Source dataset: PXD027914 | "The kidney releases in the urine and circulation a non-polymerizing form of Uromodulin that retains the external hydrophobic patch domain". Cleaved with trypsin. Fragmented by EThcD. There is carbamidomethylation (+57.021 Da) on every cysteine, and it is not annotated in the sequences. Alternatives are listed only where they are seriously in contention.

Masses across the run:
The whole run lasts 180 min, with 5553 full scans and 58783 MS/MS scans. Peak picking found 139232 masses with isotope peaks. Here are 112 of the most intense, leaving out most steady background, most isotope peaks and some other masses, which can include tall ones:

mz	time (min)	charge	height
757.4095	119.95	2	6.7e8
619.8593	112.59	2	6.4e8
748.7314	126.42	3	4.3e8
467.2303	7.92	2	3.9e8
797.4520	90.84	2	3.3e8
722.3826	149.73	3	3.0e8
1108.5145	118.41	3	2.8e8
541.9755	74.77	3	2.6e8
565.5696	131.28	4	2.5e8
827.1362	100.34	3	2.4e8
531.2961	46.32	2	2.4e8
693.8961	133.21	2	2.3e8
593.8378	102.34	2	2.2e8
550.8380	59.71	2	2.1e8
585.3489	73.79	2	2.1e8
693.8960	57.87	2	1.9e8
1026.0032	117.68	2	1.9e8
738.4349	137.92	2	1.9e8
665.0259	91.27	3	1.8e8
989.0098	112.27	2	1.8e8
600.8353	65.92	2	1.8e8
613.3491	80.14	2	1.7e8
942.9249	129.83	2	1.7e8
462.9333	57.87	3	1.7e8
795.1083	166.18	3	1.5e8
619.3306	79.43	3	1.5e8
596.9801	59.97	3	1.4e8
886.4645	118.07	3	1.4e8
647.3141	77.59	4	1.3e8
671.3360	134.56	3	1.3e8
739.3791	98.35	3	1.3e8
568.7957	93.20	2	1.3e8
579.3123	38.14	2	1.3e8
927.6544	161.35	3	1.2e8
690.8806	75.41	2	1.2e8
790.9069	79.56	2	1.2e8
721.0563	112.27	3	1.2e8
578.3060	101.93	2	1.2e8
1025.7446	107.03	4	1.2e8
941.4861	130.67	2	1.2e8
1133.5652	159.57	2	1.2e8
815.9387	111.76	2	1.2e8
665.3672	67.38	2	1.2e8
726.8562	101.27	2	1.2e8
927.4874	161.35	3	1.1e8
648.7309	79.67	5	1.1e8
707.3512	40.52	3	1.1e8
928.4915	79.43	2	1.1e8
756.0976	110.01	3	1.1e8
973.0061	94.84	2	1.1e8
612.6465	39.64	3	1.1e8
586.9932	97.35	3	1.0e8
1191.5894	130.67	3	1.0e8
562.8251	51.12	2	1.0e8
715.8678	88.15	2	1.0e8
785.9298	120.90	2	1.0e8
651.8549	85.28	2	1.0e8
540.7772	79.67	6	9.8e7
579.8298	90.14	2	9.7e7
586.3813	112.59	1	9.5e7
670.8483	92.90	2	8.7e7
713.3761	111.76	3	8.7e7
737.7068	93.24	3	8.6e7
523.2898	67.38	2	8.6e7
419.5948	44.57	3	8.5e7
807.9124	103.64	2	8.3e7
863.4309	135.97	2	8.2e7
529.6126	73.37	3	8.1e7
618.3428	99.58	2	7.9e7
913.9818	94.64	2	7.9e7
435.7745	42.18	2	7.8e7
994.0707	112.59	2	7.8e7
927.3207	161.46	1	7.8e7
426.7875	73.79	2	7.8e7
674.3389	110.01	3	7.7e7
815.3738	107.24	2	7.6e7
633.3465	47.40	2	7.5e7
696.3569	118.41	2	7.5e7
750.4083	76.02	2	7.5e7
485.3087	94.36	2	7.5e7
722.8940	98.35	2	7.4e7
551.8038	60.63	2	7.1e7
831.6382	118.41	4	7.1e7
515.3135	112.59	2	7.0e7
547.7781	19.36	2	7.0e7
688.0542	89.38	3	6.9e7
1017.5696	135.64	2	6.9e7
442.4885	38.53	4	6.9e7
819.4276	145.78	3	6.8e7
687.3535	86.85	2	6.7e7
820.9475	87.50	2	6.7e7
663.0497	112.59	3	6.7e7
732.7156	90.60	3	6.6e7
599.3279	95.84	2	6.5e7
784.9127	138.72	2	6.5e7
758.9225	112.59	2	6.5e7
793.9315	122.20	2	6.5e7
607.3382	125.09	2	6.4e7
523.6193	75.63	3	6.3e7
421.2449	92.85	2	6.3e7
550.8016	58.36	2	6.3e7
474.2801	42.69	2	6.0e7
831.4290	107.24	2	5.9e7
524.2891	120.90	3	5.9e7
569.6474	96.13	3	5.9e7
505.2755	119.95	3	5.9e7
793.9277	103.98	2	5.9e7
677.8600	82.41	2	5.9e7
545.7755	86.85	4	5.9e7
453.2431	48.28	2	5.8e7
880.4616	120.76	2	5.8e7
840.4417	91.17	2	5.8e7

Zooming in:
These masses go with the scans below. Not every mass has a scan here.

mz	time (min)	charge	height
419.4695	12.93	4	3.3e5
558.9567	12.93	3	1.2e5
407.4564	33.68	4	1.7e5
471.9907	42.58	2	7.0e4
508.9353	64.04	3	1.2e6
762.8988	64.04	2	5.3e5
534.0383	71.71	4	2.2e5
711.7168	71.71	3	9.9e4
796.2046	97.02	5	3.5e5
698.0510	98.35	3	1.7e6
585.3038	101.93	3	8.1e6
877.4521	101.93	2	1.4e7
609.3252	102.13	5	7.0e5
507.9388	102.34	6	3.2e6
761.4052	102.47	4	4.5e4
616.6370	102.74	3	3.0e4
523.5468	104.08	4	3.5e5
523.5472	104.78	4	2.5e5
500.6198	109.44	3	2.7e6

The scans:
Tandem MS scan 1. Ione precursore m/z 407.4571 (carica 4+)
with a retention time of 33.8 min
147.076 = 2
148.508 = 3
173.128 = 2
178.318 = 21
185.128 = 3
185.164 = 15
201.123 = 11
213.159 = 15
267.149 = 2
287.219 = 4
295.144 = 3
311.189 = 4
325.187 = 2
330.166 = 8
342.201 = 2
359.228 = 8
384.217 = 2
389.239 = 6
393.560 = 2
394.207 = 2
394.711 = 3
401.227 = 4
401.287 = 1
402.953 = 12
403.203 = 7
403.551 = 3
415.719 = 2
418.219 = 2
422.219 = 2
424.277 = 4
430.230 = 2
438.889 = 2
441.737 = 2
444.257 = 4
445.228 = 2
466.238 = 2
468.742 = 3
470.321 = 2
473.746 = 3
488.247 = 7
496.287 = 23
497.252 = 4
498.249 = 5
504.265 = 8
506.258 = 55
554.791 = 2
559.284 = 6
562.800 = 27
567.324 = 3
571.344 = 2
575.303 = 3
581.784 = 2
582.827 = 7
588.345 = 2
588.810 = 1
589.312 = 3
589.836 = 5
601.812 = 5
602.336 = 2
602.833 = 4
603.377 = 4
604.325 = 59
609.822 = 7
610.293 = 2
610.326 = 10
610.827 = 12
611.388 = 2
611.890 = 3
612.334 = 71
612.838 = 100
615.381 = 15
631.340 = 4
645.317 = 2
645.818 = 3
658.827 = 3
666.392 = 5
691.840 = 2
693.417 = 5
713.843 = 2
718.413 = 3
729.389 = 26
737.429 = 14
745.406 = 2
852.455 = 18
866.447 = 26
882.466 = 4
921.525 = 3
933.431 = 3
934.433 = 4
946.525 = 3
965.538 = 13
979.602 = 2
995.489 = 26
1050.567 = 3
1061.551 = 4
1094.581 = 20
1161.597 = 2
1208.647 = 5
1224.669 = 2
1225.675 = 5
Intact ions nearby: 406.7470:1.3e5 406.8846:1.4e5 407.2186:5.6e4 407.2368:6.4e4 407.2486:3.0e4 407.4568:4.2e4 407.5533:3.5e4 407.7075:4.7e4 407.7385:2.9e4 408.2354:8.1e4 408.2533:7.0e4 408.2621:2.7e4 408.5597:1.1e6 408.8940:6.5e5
Matches:
  FFLGTDSAPHAQHAK	probable
Interpreted peaks:
* 201.123 = y2-NH3
* 267.149 = a2
* 295.144 = b2
* 394.711 = y7^2
* 402.953 = precursor-H2O^4
* 403.203 = precursor-NH3^4
* 422.219 = z8^2
* 430.230 = y8^2
* 466.238 = y4-NH3
* 473.746 = y9^2
* 581.784 = y11^2
* 610.293 = y12^2
* 645.317 = c12^2
* 645.818 = c12^2 isotope
* 658.827 = z13^2
* 713.843 = c13^2

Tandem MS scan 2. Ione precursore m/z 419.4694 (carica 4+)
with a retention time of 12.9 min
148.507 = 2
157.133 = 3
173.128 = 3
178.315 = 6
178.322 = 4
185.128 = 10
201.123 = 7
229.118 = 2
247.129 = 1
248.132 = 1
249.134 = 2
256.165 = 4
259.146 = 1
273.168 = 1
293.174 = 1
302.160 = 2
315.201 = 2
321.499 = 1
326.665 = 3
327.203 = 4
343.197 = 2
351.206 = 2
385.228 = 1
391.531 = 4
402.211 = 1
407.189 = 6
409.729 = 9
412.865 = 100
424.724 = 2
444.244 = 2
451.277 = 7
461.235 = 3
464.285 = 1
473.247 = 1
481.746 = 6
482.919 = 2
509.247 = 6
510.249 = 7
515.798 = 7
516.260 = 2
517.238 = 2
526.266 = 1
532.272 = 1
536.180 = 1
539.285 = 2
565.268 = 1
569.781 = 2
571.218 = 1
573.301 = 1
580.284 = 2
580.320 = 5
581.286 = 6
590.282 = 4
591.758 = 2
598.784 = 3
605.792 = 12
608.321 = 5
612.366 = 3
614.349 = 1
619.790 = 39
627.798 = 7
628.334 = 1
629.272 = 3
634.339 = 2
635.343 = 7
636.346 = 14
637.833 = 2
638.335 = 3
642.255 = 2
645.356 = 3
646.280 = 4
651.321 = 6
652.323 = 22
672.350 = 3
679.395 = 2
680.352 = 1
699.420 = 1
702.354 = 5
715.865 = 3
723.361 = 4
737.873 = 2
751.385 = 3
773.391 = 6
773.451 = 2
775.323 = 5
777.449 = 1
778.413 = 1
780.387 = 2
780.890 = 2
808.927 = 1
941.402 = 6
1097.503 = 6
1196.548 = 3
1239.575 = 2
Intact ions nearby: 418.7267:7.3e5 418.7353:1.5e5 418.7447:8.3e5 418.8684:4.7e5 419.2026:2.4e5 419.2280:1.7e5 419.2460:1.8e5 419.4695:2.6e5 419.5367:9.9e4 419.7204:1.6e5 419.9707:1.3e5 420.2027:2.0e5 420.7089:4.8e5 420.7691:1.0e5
Matches:
  VESQALKKEEDEAAK	secure
Interpreted peaks:
* 201.123 = a2
* 229.118 = b2
* 273.168 = z3
* 402.211 = z4
* 451.277 = c8^2
* 461.235 = c4
* 482.919 = y13^3
* 510.249 = b14^3
* 515.798 = c9^2
* 516.260 = z9^2
* 517.238 = z5
* 532.272 = c5
* 580.320 = c10^2
* 608.321 = z11^2
* 628.334 = b6
* 637.833 = c11^2
* 638.335 = c11^2 isotope
* 645.356 = c6
* 646.280 = z6
* 672.350 = z12^2
* 680.352 = y12^2
* 702.354 = c12^2
* 715.865 = z13^2
* 737.873 = c13^2
* 773.391 = c14^2
* 773.451 = c7
* 775.323 = z7
* 780.387 = z14^2
* 780.890 = z14^2 isotope

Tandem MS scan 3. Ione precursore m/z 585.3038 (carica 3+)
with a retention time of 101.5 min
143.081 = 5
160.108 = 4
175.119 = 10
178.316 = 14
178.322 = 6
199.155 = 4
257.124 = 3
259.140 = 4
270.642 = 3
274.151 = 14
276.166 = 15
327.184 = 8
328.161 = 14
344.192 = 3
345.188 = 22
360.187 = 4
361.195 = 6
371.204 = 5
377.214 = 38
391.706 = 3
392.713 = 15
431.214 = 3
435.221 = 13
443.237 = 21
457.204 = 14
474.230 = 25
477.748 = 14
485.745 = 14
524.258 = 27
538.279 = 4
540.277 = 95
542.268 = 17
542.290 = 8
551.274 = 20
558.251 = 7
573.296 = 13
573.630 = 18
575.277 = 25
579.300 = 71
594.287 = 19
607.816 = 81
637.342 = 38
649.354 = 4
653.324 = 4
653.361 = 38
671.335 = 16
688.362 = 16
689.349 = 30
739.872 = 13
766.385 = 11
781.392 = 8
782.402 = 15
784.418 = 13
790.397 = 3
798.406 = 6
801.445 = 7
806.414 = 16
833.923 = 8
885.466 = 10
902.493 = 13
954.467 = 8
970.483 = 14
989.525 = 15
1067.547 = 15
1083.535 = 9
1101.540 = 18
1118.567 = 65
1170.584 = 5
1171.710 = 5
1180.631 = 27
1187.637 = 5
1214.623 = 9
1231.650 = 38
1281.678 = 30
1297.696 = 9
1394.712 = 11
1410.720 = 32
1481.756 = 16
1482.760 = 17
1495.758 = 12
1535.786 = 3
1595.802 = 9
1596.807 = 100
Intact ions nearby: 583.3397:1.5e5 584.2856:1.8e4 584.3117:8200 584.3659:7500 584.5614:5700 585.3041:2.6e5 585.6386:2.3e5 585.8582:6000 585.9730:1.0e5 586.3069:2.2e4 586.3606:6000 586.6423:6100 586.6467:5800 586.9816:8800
Matches:
  AANAETILTSELYTTR	secure
Interpreted peaks:
* 143.081 = b2
* 160.108 = c2
* 175.119 = y1
* 257.124 = b3
* 259.140 = y2-NH3
* 270.642 = y4^2
* 274.151 = c3
* 276.166 = y2
* 327.184 = y5^2
* 328.161 = b4
* 345.188 = c4
* 360.187 = y3-NH3
* 361.195 = z3
* 377.214 = y3
* 391.706 = y6^2
* 431.214 = internal-LTSE
* 435.221 = y7^2
* 457.204 = b5
* 474.230 = c5
* 485.745 = y8^2
* 524.258 = z4
* 540.277 = y4
* 542.290 = y9^2
* 558.251 = b6
* 575.277 = c6
* 579.300 = precursor-H2O^3
* 637.342 = z5
* 649.354 = y11^2
* 653.324 = b7-H2O
* 653.361 = y5
* 671.335 = b7
* 688.362 = c7
* 766.385 = z6
* 782.402 = y6
* 784.418 = b8
* 798.406 = z14^2
* 801.445 = c8
* 806.414 = y14^2
* 833.923 = z15^2
* 885.466 = b9
* 902.493 = c9
* 954.467 = z8
* 970.483 = y8
* 989.525 = c10
* 1067.547 = z9
* 1083.535 = b11-H2O
* 1101.540 = b11
* 1118.567 = c11
* 1180.631 = z10
* 1214.623 = b12
* 1231.650 = c12
* 1281.678 = z11
* 1297.696 = y11
* 1394.712 = c13
* 1410.720 = z12
* 1481.756 = z13
* 1482.760 = z13+H
* 1495.758 = c14
* 1595.802 = z14
* 1596.807 = c15

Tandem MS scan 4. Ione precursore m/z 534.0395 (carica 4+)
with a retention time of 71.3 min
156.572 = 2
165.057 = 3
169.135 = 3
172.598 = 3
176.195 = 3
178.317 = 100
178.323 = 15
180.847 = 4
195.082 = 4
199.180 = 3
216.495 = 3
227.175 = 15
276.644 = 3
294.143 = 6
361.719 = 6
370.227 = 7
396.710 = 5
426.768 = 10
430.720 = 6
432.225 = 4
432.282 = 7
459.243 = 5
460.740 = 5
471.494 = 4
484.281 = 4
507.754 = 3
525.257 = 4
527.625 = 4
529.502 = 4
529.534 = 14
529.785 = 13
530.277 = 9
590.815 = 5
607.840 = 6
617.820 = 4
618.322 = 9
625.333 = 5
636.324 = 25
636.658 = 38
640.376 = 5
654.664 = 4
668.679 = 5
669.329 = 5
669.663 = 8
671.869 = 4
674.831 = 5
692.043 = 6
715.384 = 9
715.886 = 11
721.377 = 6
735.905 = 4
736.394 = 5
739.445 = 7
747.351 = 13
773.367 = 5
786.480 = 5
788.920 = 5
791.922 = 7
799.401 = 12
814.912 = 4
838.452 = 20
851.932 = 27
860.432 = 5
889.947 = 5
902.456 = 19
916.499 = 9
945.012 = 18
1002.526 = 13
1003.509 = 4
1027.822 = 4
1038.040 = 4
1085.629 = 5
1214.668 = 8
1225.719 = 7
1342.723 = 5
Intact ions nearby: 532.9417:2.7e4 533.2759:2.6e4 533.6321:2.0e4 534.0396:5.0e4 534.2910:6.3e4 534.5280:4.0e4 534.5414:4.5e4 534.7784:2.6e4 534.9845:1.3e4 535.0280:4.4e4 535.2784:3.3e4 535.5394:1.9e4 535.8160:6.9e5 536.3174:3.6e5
Matches:
  LLSTRPTDAIEQSFVRGDK	secure
Interpreted peaks:
* 199.180 = a2
* 227.175 = b2
* 396.710 = z7^2
* 432.282 = c4
* 459.243 = z4
* 460.740 = z8^2
* 525.257 = z9^2
* 529.534 = precursor-H2O^4
* 529.785 = precursor-NH3^4
* 590.815 = b11-NH3^2
* 607.840 = c11^2
* 625.333 = y11^2
* 636.324 = y17^3
* 636.658 = y17^3 isotope
* 668.679 = c18^3
* 671.869 = c12^2
* 674.831 = z12^2
* 715.384 = c13^2
* 715.886 = c13^2 isotope
* 786.480 = c7
* 788.920 = c14^2
* 838.452 = c15^2
* 851.932 = z15^2
* 902.456 = z16^2
* 916.499 = c16^2
* 945.012 = c17^2
* 1002.526 = c18^2
* 1085.629 = c10
* 1214.668 = c11
* 1342.723 = c12

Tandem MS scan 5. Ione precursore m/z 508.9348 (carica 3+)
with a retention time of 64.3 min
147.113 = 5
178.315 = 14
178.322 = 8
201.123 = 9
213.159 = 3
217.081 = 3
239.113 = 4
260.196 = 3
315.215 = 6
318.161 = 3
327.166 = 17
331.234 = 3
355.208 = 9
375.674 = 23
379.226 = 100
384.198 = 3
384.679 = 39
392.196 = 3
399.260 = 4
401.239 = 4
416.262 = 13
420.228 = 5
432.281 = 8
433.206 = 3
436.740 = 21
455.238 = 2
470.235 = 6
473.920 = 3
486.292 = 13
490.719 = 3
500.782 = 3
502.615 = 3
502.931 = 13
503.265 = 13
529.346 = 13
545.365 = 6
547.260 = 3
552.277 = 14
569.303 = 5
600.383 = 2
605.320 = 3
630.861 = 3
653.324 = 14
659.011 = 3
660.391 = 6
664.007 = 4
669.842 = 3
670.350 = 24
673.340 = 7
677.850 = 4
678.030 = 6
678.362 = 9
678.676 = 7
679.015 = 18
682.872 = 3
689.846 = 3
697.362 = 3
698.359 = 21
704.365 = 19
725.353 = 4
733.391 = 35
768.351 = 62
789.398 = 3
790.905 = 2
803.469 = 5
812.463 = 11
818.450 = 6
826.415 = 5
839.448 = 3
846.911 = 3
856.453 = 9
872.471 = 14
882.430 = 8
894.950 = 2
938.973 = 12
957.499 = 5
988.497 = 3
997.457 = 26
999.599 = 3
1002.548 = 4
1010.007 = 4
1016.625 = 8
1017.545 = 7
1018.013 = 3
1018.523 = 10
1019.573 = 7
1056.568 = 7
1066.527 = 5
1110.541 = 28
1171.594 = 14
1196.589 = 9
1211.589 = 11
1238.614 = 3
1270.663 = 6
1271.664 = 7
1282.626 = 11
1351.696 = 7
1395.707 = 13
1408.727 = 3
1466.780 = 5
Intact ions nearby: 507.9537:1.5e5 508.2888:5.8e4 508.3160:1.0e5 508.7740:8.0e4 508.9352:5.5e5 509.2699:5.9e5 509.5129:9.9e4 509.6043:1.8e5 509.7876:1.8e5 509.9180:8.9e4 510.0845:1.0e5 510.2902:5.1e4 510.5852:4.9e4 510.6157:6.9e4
Matches:
  THVDVTDPDLTALK	secure
Interpreted peaks:
* 147.113 = y1
* 201.123 = internal-VT
* 217.081 = internal-TD
* 239.113 = b2
* 260.196 = y2
* 315.215 = z3
* 318.161 = b6-H2O^2
* 327.166 = b6^2
* 331.234 = y3
* 355.208 = c3
* 375.674 = b7-H2O^2
* 379.226 = y7^2
* 384.679 = b7^2
* 399.260 = internal-LTAL
* 416.262 = z4
* 432.281 = y4
* 433.206 = b8^2
* 436.740 = y8^2
* 470.235 = c4
* 490.719 = b9^2
* 502.931 = precursor-H2O^3
* 503.265 = precursor-H2O^3 isotope
* 529.346 = z5
* 545.365 = y5
* 547.260 = b10^2
* 552.277 = b5
* 569.303 = c5
* 653.324 = b6
* 660.391 = y6
* 670.350 = c6
* 689.846 = b13^2
* 698.359 = c13^2
* 704.365 = z13^2
* 768.351 = b7
* 856.453 = z8
* 872.471 = y8
* 882.430 = c8
* 957.499 = z9
* 997.457 = c9
* 1056.568 = z10
* 1110.541 = c10
* 1171.594 = z11
* 1211.589 = c11
* 1270.663 = z12
* 1271.664 = z12+H
* 1282.626 = c12
* 1395.707 = c13
* 1408.727 = z13+H

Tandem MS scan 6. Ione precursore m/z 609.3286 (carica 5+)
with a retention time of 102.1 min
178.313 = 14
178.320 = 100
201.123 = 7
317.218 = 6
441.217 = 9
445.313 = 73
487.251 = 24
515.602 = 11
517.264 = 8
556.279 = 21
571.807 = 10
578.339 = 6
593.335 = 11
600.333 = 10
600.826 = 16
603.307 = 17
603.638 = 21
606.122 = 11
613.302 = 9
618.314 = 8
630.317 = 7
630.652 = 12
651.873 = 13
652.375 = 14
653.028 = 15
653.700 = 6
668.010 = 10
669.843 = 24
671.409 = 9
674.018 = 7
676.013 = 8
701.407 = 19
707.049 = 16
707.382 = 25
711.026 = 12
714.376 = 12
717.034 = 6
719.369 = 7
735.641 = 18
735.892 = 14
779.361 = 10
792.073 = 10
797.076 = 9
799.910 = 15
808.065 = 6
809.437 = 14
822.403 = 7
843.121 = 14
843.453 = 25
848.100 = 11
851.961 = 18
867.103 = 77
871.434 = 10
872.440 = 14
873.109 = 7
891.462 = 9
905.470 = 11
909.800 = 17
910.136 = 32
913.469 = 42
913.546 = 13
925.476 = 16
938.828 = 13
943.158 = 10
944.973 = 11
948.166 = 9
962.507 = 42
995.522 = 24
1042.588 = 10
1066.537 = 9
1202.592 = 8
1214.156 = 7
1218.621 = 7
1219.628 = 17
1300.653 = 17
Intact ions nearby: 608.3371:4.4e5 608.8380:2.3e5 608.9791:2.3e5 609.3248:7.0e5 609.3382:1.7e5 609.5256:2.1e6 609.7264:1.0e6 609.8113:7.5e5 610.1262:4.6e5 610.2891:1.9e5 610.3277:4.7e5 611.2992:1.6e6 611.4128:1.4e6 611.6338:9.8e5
Matches:
  SLVKEPNKELFVDWRPYLGHTWTAR	probable
Interpreted peaks:
* 201.123 = b2
* 317.218 = c3
* 445.313 = c4
* 517.264 = z4
* 578.339 = c10^2
* 603.307 = internal-WRPY
* 618.314 = z5
* 630.317 = z15^3
* 630.652 = z15^3 isotope
* 651.873 = c11^2
* 652.375 = c11^2 isotope
* 668.010 = z16^3
* 671.409 = c6
* 701.407 = c12^2
* 707.049 = c17^3
* 707.382 = c17^3 isotope
* 711.026 = z17^3
* 797.076 = y19^3
* 809.437 = c20^3
* 843.121 = c21^3
* 843.453 = b14^2
* 851.961 = c14^2
* 867.103 = z21^3
* 871.434 = z14^2
* 872.440 = y21^3
* 909.800 = z22^3
* 910.136 = z22^3 isotope
* 913.546 = c8
* 925.476 = z8
* 938.828 = c23^3
* 944.973 = z15^2
* 948.166 = y23^3
* 962.507 = c24^3
* 1042.588 = c9

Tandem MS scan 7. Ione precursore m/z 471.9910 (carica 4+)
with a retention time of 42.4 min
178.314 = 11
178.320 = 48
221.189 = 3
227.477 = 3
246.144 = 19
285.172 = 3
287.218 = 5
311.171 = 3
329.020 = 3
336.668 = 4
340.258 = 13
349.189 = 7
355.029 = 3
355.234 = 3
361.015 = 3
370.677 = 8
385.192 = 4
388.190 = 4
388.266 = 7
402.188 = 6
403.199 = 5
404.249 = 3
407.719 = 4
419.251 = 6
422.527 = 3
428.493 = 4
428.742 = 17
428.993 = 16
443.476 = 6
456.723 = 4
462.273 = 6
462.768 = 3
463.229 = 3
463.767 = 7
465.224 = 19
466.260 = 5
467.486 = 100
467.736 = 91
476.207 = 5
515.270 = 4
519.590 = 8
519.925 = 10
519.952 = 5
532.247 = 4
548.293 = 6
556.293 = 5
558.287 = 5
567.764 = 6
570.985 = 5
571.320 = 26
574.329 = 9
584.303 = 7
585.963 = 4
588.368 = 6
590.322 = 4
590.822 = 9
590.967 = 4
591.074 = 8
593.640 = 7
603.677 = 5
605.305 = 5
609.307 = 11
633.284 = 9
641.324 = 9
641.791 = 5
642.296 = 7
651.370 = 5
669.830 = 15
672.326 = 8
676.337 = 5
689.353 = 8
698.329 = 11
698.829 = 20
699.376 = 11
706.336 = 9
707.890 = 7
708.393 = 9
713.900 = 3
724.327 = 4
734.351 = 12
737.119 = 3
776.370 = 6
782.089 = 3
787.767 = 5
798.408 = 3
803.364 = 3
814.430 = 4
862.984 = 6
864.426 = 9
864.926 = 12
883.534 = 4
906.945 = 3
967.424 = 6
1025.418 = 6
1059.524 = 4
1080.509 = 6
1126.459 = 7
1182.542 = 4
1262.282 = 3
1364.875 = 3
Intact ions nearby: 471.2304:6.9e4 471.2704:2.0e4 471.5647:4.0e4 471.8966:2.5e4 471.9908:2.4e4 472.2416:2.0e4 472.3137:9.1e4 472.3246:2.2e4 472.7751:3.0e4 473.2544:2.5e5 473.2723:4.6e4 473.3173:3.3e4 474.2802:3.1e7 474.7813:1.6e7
Matches:
  GGTIVCNGYKDREFIR	uncertain
Interpreted peaks:
* 311.171 = b4-H2O
* 419.251 = z3
* 443.476 = y14^4
* 463.229 = internal-NGYK
* 467.486 = precursor-H2O^4
* 467.736 = precursor-NH3^4
* 519.590 = y12^3
* 519.925 = y12^3 isotope
* 548.293 = z4
* 584.303 = z9^2
* 590.967 = y14^3
* 605.305 = c6
* 641.324 = z10^2
* 669.830 = c12^2
* 734.351 = c13^2
* 776.370 = c8
* 864.426 = c15^2
* 864.926 = c15^2 isotope
* 1182.542 = c11
Looks chimeric with: LRTEGDMM[+15.9949]LAMK (3+), giving y3 349.189, y4 462.273, y5 609.307, b6 672.326, b7 803.364

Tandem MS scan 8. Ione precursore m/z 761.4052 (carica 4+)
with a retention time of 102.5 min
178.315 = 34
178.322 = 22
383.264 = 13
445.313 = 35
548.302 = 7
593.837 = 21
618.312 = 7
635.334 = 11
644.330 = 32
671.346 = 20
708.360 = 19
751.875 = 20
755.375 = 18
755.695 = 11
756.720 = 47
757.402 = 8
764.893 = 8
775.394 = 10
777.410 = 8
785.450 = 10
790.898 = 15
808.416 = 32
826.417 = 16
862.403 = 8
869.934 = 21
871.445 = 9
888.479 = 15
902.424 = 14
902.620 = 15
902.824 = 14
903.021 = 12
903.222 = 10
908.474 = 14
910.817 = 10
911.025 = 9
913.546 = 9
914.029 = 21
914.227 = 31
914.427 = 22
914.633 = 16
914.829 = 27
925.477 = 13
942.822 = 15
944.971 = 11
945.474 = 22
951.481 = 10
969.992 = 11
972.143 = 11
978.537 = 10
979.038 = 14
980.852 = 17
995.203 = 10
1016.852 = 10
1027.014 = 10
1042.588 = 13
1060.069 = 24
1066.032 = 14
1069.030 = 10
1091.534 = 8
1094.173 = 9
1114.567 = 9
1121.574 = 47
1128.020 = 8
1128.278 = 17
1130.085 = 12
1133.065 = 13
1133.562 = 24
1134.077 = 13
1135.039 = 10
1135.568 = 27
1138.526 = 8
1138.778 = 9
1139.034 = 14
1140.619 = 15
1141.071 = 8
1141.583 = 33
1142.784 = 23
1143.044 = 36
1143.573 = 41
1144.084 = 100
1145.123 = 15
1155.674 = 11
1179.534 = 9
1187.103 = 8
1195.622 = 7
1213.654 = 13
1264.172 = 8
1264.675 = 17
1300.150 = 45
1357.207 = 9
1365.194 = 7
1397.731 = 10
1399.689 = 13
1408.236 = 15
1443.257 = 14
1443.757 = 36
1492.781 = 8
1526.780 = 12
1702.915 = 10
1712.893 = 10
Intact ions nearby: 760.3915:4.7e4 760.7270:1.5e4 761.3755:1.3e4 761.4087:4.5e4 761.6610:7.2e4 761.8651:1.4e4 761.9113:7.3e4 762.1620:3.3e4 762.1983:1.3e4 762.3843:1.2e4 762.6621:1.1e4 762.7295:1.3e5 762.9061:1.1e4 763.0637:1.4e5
The same neutral mass as scan 6, in a different charge state and at about the same time. Shared peaks include scan 6's c4, c8, c9, z5, z8, z14^2 and z15^2.
Matches:
  SLVKEPNKELFVDWRPYLGHTWTAR	secure
Interpreted peaks:
* 445.313 = c4
* 618.312 = z5
* 671.346 = z11^2
* 755.375 = z6
* 785.450 = c7
* 871.445 = z14^2
* 913.546 = c8
* 925.477 = z8
* 942.822 = z23^3
* 944.971 = z15^2
* 945.474 = z15^2 isotope
* 978.537 = c16^2
* 979.038 = c16^2 isotope
* 1042.588 = c9
* 1060.069 = c17^2
* 1066.032 = z17^2
* 1130.085 = z18^2
* 1145.123 = c19^2
* 1155.674 = c10
* 1187.103 = z19^2
* 1213.654 = c20^2
* 1264.172 = c21^2
* 1264.675 = c21^2 isotope
* 1300.150 = z21^2
* 1357.207 = c22^2
* 1443.257 = c24^2
* 1443.757 = c24^2 isotope
* 1702.915 = c14

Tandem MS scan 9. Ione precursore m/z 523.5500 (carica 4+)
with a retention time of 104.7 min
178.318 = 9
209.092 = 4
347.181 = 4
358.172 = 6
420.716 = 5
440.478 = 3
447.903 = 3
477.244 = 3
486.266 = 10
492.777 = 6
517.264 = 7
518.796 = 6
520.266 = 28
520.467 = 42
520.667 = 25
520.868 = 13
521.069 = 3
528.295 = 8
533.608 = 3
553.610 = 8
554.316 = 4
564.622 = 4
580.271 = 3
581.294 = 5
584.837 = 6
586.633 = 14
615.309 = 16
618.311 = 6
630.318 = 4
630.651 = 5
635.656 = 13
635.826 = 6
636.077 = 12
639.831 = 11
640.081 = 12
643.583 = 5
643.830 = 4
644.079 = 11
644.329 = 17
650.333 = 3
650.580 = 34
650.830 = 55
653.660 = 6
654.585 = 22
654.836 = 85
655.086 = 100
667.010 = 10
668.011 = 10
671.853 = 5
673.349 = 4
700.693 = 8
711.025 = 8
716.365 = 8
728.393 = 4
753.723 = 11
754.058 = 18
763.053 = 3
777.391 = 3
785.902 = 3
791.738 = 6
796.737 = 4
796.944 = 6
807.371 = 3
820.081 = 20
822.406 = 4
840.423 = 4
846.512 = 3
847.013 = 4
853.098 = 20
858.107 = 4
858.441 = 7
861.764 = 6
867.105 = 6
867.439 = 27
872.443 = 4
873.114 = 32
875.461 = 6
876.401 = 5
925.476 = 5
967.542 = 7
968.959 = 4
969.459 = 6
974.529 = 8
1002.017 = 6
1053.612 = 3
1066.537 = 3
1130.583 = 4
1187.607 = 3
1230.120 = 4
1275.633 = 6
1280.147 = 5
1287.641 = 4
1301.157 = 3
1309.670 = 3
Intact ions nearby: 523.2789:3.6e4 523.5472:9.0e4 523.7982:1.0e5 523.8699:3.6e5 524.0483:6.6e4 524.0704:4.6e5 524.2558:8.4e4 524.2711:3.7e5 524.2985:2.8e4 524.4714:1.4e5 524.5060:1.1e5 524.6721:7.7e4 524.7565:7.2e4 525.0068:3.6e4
Matches:
  MDHLVLTIIAADKPGLVER	probable
Interpreted peaks:
* 492.777 = y9^2
* 518.796 = b9^2
* 528.295 = y10^2
* 554.316 = b10^2
* 584.837 = y11^2
* 796.944 = c15^2
* 846.512 = z16^2
* 847.013 = z16^2 isotope
* 967.542 = c18^2
* 1053.612 = c9

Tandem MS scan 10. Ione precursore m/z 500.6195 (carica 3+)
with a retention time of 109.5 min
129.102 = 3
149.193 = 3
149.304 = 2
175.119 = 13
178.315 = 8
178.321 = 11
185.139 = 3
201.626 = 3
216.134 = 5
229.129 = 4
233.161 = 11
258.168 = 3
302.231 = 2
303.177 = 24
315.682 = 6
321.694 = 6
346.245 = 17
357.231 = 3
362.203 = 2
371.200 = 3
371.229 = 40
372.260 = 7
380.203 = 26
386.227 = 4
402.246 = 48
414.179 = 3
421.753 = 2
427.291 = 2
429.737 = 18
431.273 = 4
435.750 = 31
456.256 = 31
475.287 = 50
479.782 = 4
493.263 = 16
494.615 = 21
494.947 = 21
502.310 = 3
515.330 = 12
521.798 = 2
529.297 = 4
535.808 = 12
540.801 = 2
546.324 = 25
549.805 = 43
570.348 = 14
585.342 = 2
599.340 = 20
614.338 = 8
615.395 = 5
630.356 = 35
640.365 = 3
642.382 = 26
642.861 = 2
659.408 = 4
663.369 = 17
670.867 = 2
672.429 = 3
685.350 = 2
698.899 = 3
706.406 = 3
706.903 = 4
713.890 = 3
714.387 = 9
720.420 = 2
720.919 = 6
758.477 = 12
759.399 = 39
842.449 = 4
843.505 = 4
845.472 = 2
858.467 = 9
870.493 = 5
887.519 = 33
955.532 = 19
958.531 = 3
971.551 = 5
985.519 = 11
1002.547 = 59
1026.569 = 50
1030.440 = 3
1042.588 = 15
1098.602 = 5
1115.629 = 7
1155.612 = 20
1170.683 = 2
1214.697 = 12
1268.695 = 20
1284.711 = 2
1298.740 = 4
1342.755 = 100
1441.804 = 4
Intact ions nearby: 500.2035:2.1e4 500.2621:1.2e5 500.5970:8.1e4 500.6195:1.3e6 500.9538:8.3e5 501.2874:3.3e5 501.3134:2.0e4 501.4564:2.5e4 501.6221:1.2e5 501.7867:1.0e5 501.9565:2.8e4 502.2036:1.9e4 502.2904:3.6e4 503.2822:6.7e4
Matches:
  SKLEALVEDLVQR	secure
Interpreted peaks:
* 175.119 = y1
* 201.626 = y3^2
* 216.134 = b2
* 233.161 = c2
* 258.168 = y4^2
* 303.177 = y2
* 315.682 = y5^2
* 321.694 = b6^2
* 346.245 = c3
* 371.200 = y6-H2O^2
* 371.229 = b7^2
* 380.203 = y6^2
* 386.227 = z3
* 402.246 = y3
* 429.737 = y7^2
* 435.750 = b8^2
* 475.287 = c4
* 493.263 = b9^2
* 494.615 = precursor-H2O^3
* 494.947 = precursor-NH3^3
* 515.330 = y4
* 521.798 = y9^2
* 529.297 = b5
* 540.801 = b10-H2O^2
* 546.324 = c5
* 549.805 = b10^2
* 599.340 = b11^2
* 614.338 = z5
* 630.356 = y5
* 642.382 = b6
* 642.861 = y11^2
* 659.408 = c6
* 663.369 = b12^2
* 698.899 = z12^2
* 706.903 = y12^2
* 758.477 = c7
* 759.399 = y6
* 842.449 = z7
* 858.467 = y7
* 870.493 = b8
* 887.519 = c8
* 955.532 = z8
* 971.551 = y8
* 985.519 = b9
* 1002.547 = c9
* 1026.569 = z9
* 1042.588 = y9
* 1098.602 = b10
* 1115.629 = c10
* 1155.612 = z10
* 1214.697 = c11
* 1268.695 = z11
* 1284.711 = y11
* 1342.755 = c12

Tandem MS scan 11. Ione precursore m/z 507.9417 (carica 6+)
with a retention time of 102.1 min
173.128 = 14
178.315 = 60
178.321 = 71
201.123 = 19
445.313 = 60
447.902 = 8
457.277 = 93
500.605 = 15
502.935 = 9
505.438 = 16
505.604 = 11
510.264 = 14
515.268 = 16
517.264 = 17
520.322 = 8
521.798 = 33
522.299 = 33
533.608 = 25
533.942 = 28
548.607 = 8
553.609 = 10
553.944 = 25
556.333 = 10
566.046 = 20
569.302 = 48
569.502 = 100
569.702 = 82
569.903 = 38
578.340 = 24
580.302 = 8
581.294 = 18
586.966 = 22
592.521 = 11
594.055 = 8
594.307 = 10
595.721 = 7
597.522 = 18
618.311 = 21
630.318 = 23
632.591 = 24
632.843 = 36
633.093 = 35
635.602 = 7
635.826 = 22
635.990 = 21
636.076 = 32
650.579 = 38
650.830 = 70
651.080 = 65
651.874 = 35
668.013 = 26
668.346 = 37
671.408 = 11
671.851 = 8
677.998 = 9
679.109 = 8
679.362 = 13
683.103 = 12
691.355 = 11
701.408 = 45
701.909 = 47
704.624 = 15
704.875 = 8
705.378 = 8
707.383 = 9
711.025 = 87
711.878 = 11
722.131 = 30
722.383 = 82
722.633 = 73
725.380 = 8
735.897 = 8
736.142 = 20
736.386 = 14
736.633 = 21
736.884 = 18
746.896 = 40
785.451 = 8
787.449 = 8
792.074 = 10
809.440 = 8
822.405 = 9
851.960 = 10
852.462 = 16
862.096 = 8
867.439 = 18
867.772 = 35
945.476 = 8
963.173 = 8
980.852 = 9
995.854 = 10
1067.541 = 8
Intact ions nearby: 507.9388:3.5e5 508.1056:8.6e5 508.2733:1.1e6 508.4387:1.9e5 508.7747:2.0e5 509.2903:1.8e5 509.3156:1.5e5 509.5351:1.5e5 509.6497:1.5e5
Same neutral mass as scan 6, in a different charge state and at about the same time. The peaks in common include scan 6's c12^2, c14^2, c20^3, z4, z5, z15^3, z16^3 and z17^3.
Matches:
  SLVKEPNKELFVDWRPYLGHTWTAR	probable
Interpreted peaks:
* 173.128 = a2
* 201.123 = b2
* 445.313 = c4
* 447.902 = z11^3
* 457.277 = c8^2
* 500.605 = b13^3
* 515.268 = y12^3
* 517.264 = z4
* 521.798 = c9^2
* 522.299 = c9^2 isotope
* 553.609 = y13^3
* 578.340 = c10^2
* 581.294 = z14^3
* 618.311 = z5
* 630.318 = z15^3
* 651.874 = c11^2
* 668.013 = z16^3
* 668.346 = z16^3 isotope
* 671.408 = c6
* 679.362 = y11^2
* 701.408 = c12^2
* 701.909 = c12^2 isotope
* 711.025 = z17^3
* 785.451 = c7
* 809.440 = c20^3
* 851.960 = c14^2
* 852.462 = c14^2 isotope

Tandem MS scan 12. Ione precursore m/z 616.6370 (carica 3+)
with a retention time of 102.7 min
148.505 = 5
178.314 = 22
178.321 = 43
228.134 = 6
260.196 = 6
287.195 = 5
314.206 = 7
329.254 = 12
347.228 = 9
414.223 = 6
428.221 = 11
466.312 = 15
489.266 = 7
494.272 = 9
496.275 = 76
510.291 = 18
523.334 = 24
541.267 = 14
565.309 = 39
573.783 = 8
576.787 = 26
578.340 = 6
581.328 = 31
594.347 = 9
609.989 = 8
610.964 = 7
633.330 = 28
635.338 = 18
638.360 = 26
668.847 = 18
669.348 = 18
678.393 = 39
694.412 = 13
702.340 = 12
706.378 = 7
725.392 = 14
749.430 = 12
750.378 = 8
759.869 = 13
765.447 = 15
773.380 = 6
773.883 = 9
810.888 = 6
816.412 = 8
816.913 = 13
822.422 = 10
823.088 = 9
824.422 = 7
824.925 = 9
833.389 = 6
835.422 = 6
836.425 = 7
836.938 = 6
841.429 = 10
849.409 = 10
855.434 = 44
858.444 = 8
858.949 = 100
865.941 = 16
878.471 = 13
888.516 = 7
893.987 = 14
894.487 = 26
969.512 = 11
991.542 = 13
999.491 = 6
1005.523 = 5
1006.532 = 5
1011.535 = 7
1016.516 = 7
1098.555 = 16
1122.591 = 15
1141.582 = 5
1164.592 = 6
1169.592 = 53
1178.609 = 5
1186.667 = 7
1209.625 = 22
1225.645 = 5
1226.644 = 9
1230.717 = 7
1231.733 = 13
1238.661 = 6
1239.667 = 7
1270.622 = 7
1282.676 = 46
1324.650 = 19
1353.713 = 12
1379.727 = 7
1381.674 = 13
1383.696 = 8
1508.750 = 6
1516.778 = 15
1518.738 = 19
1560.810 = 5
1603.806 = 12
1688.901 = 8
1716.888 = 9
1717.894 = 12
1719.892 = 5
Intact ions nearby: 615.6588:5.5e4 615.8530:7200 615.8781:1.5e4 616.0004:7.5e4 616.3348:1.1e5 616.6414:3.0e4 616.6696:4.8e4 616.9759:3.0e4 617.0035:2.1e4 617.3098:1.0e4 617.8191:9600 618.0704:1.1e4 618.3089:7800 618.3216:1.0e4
Matches:
  NLMDQAVVQFSEQNPK	uncertain
Interpreted peaks:
* 228.134 = b2
* 610.964 = precursor-NH3^3
* 702.340 = y6
* 810.888 = y14^2
* 833.389 = z7
* 849.409 = y7
* 999.491 = b9
* 1016.516 = c9

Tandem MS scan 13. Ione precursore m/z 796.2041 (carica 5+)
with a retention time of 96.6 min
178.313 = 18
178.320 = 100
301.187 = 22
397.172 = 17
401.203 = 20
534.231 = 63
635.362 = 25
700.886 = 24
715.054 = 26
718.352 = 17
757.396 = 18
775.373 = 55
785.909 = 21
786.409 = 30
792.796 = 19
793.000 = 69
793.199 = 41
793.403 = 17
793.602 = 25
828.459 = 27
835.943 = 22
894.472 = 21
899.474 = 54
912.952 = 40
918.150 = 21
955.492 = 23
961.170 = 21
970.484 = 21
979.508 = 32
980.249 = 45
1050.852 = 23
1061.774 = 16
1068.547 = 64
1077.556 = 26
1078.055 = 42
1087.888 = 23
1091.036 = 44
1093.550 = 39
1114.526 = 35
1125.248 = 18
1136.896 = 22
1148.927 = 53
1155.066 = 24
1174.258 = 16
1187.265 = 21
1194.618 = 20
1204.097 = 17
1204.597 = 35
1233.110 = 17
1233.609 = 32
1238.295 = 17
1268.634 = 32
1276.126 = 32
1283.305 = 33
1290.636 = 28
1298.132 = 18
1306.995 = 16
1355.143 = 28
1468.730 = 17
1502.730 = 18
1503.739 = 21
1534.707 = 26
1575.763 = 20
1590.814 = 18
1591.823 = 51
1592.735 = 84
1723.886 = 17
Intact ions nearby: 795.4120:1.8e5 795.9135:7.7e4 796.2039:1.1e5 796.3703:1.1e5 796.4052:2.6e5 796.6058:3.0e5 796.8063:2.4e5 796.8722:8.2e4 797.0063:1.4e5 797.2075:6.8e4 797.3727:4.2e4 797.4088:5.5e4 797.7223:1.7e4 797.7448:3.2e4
Matches:
  SYEHALGNPGANANIIANNEIQVGEDKVDVKEITPEK	secure
Interpreted peaks:
* 397.172 = c3
* 534.231 = c4
* 635.362 = z11^2
* 700.886 = y12^2
* 718.352 = c6
* 757.396 = z13^2
* 775.373 = c7
* 785.909 = z14^2
* 786.409 = z14^2 isotope
* 792.796 = precursor-NH3^5
* 793.000 = precursor-NH3^5 isotope
* 793.199 = precursor-NH3^5 2nd isotope
* 793.403 = precursor-NH3^5 3rd isotope
* 828.459 = z7
* 899.474 = z16^2
* 912.952 = c18^2
* 955.492 = z26^3
* 1050.852 = c30^3
* 1068.547 = z30^3
* 1077.556 = z19^2
* 1078.055 = z19^2 isotope
* 1091.036 = c21^2
* 1093.550 = c31^3
* 1114.526 = c11
* 1125.248 = z32^3
* 1148.927 = z33^3
* 1155.066 = c22^2
* 1174.258 = c33^3
* 1194.618 = z34^3
* 1204.597 = c23^2
* 1233.110 = c24^2
* 1233.609 = c24^2 isotope
* 1283.305 = c36^3
* 1355.143 = c26^2
* 1468.730 = c28^2
* 1575.763 = c30^2

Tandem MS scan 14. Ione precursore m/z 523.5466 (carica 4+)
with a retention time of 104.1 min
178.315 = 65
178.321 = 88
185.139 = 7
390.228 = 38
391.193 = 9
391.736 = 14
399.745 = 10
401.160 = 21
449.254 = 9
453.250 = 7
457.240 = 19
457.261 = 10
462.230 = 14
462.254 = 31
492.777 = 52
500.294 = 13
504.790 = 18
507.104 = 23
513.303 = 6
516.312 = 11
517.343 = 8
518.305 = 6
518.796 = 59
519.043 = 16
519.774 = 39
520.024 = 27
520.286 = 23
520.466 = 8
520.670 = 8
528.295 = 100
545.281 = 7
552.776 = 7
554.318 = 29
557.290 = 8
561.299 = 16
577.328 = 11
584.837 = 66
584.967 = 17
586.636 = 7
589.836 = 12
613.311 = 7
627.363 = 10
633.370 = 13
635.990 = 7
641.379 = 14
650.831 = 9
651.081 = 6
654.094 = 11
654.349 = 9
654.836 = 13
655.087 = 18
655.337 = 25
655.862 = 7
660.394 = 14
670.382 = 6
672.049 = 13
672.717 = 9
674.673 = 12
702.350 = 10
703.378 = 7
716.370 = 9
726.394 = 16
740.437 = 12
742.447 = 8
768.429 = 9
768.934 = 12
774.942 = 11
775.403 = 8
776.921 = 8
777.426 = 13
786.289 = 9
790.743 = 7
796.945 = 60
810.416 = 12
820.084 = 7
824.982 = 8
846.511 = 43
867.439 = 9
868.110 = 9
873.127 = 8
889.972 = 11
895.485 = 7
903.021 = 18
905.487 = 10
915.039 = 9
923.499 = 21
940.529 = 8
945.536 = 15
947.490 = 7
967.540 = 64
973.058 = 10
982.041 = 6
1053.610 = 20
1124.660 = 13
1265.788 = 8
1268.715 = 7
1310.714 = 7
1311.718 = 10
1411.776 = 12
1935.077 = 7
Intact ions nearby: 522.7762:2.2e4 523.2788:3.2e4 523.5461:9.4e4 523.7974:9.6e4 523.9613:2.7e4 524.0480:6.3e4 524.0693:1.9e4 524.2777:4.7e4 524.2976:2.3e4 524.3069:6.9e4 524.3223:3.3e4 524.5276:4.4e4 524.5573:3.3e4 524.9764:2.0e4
Same precursor as scan 9. Shared peaks include scan 9's b10^2, c9, c15^2, c18^2, y9^2, y10^2, y11^2 and z16^2.
Matches:
  MDHLVLTIIAADKPGLVER	secure
Interpreted peaks:
* 390.228 = y11^3
* 391.736 = z7^2
* 399.745 = y7^2
* 401.160 = c3
* 453.250 = b8-H2O^2
* 457.261 = y8^2
* 462.254 = b8^2
* 492.777 = y9^2
* 500.294 = z4
* 516.312 = y4
* 518.796 = b9^2
* 519.043 = precursor-H2O^4
* 520.286 = z10^2
* 528.295 = y10^2
* 554.318 = b10^2
* 584.837 = y11^2
* 589.836 = b11^2
* 613.311 = c5
* 633.370 = z12^2
* 641.379 = y12^2
* 655.862 = c12^2
* 670.382 = y6
* 726.394 = c6
* 740.437 = z14^2
* 768.429 = c14^2
* 768.934 = c14^2 isotope
* 796.945 = c15^2
* 810.416 = b7
* 846.511 = z16^2
* 903.021 = c17^2
* 905.487 = b8-H2O
* 915.039 = z17^2
* 923.499 = b8
* 940.529 = c8
* 967.540 = c18^2
* 1053.610 = c9
* 1310.714 = c12
* 1311.718 = c12 isotope

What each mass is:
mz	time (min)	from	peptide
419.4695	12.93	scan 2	VESQALKKEEDEAAK
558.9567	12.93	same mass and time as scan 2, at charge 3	VESQALKKEEDEAAK
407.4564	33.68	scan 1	FFLGTDSAPHAQHAK
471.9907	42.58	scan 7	GGTIVCNGYKDREFIR (only a guess)
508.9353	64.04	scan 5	THVDVTDPDLTALK
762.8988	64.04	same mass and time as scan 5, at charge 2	THVDVTDPDLTALK
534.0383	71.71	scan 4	LLSTRPTDAIEQSFVRGDK
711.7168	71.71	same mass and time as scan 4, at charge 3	LLSTRPTDAIEQSFVRGDK
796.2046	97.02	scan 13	SYEHALGNPGANANIIANNEIQVGEDKVDVKEITPEK
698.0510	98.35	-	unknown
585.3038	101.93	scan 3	AANAETILTSELYTTR
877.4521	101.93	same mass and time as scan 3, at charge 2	AANAETILTSELYTTR
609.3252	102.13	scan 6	SLVKEPNKELFVDWRPYLGHTWTAR
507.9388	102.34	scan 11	SLVKEPNKELFVDWRPYLGHTWTAR
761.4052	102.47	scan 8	SLVKEPNKELFVDWRPYLGHTWTAR
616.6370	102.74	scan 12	NLMDQAVVQFSEQNPK (uncertain)
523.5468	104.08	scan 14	MDHLVLTIIAADKPGLVER
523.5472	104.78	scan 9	MDHLVLTIIAADKPGLVER
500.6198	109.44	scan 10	SKLEALVEDLVQR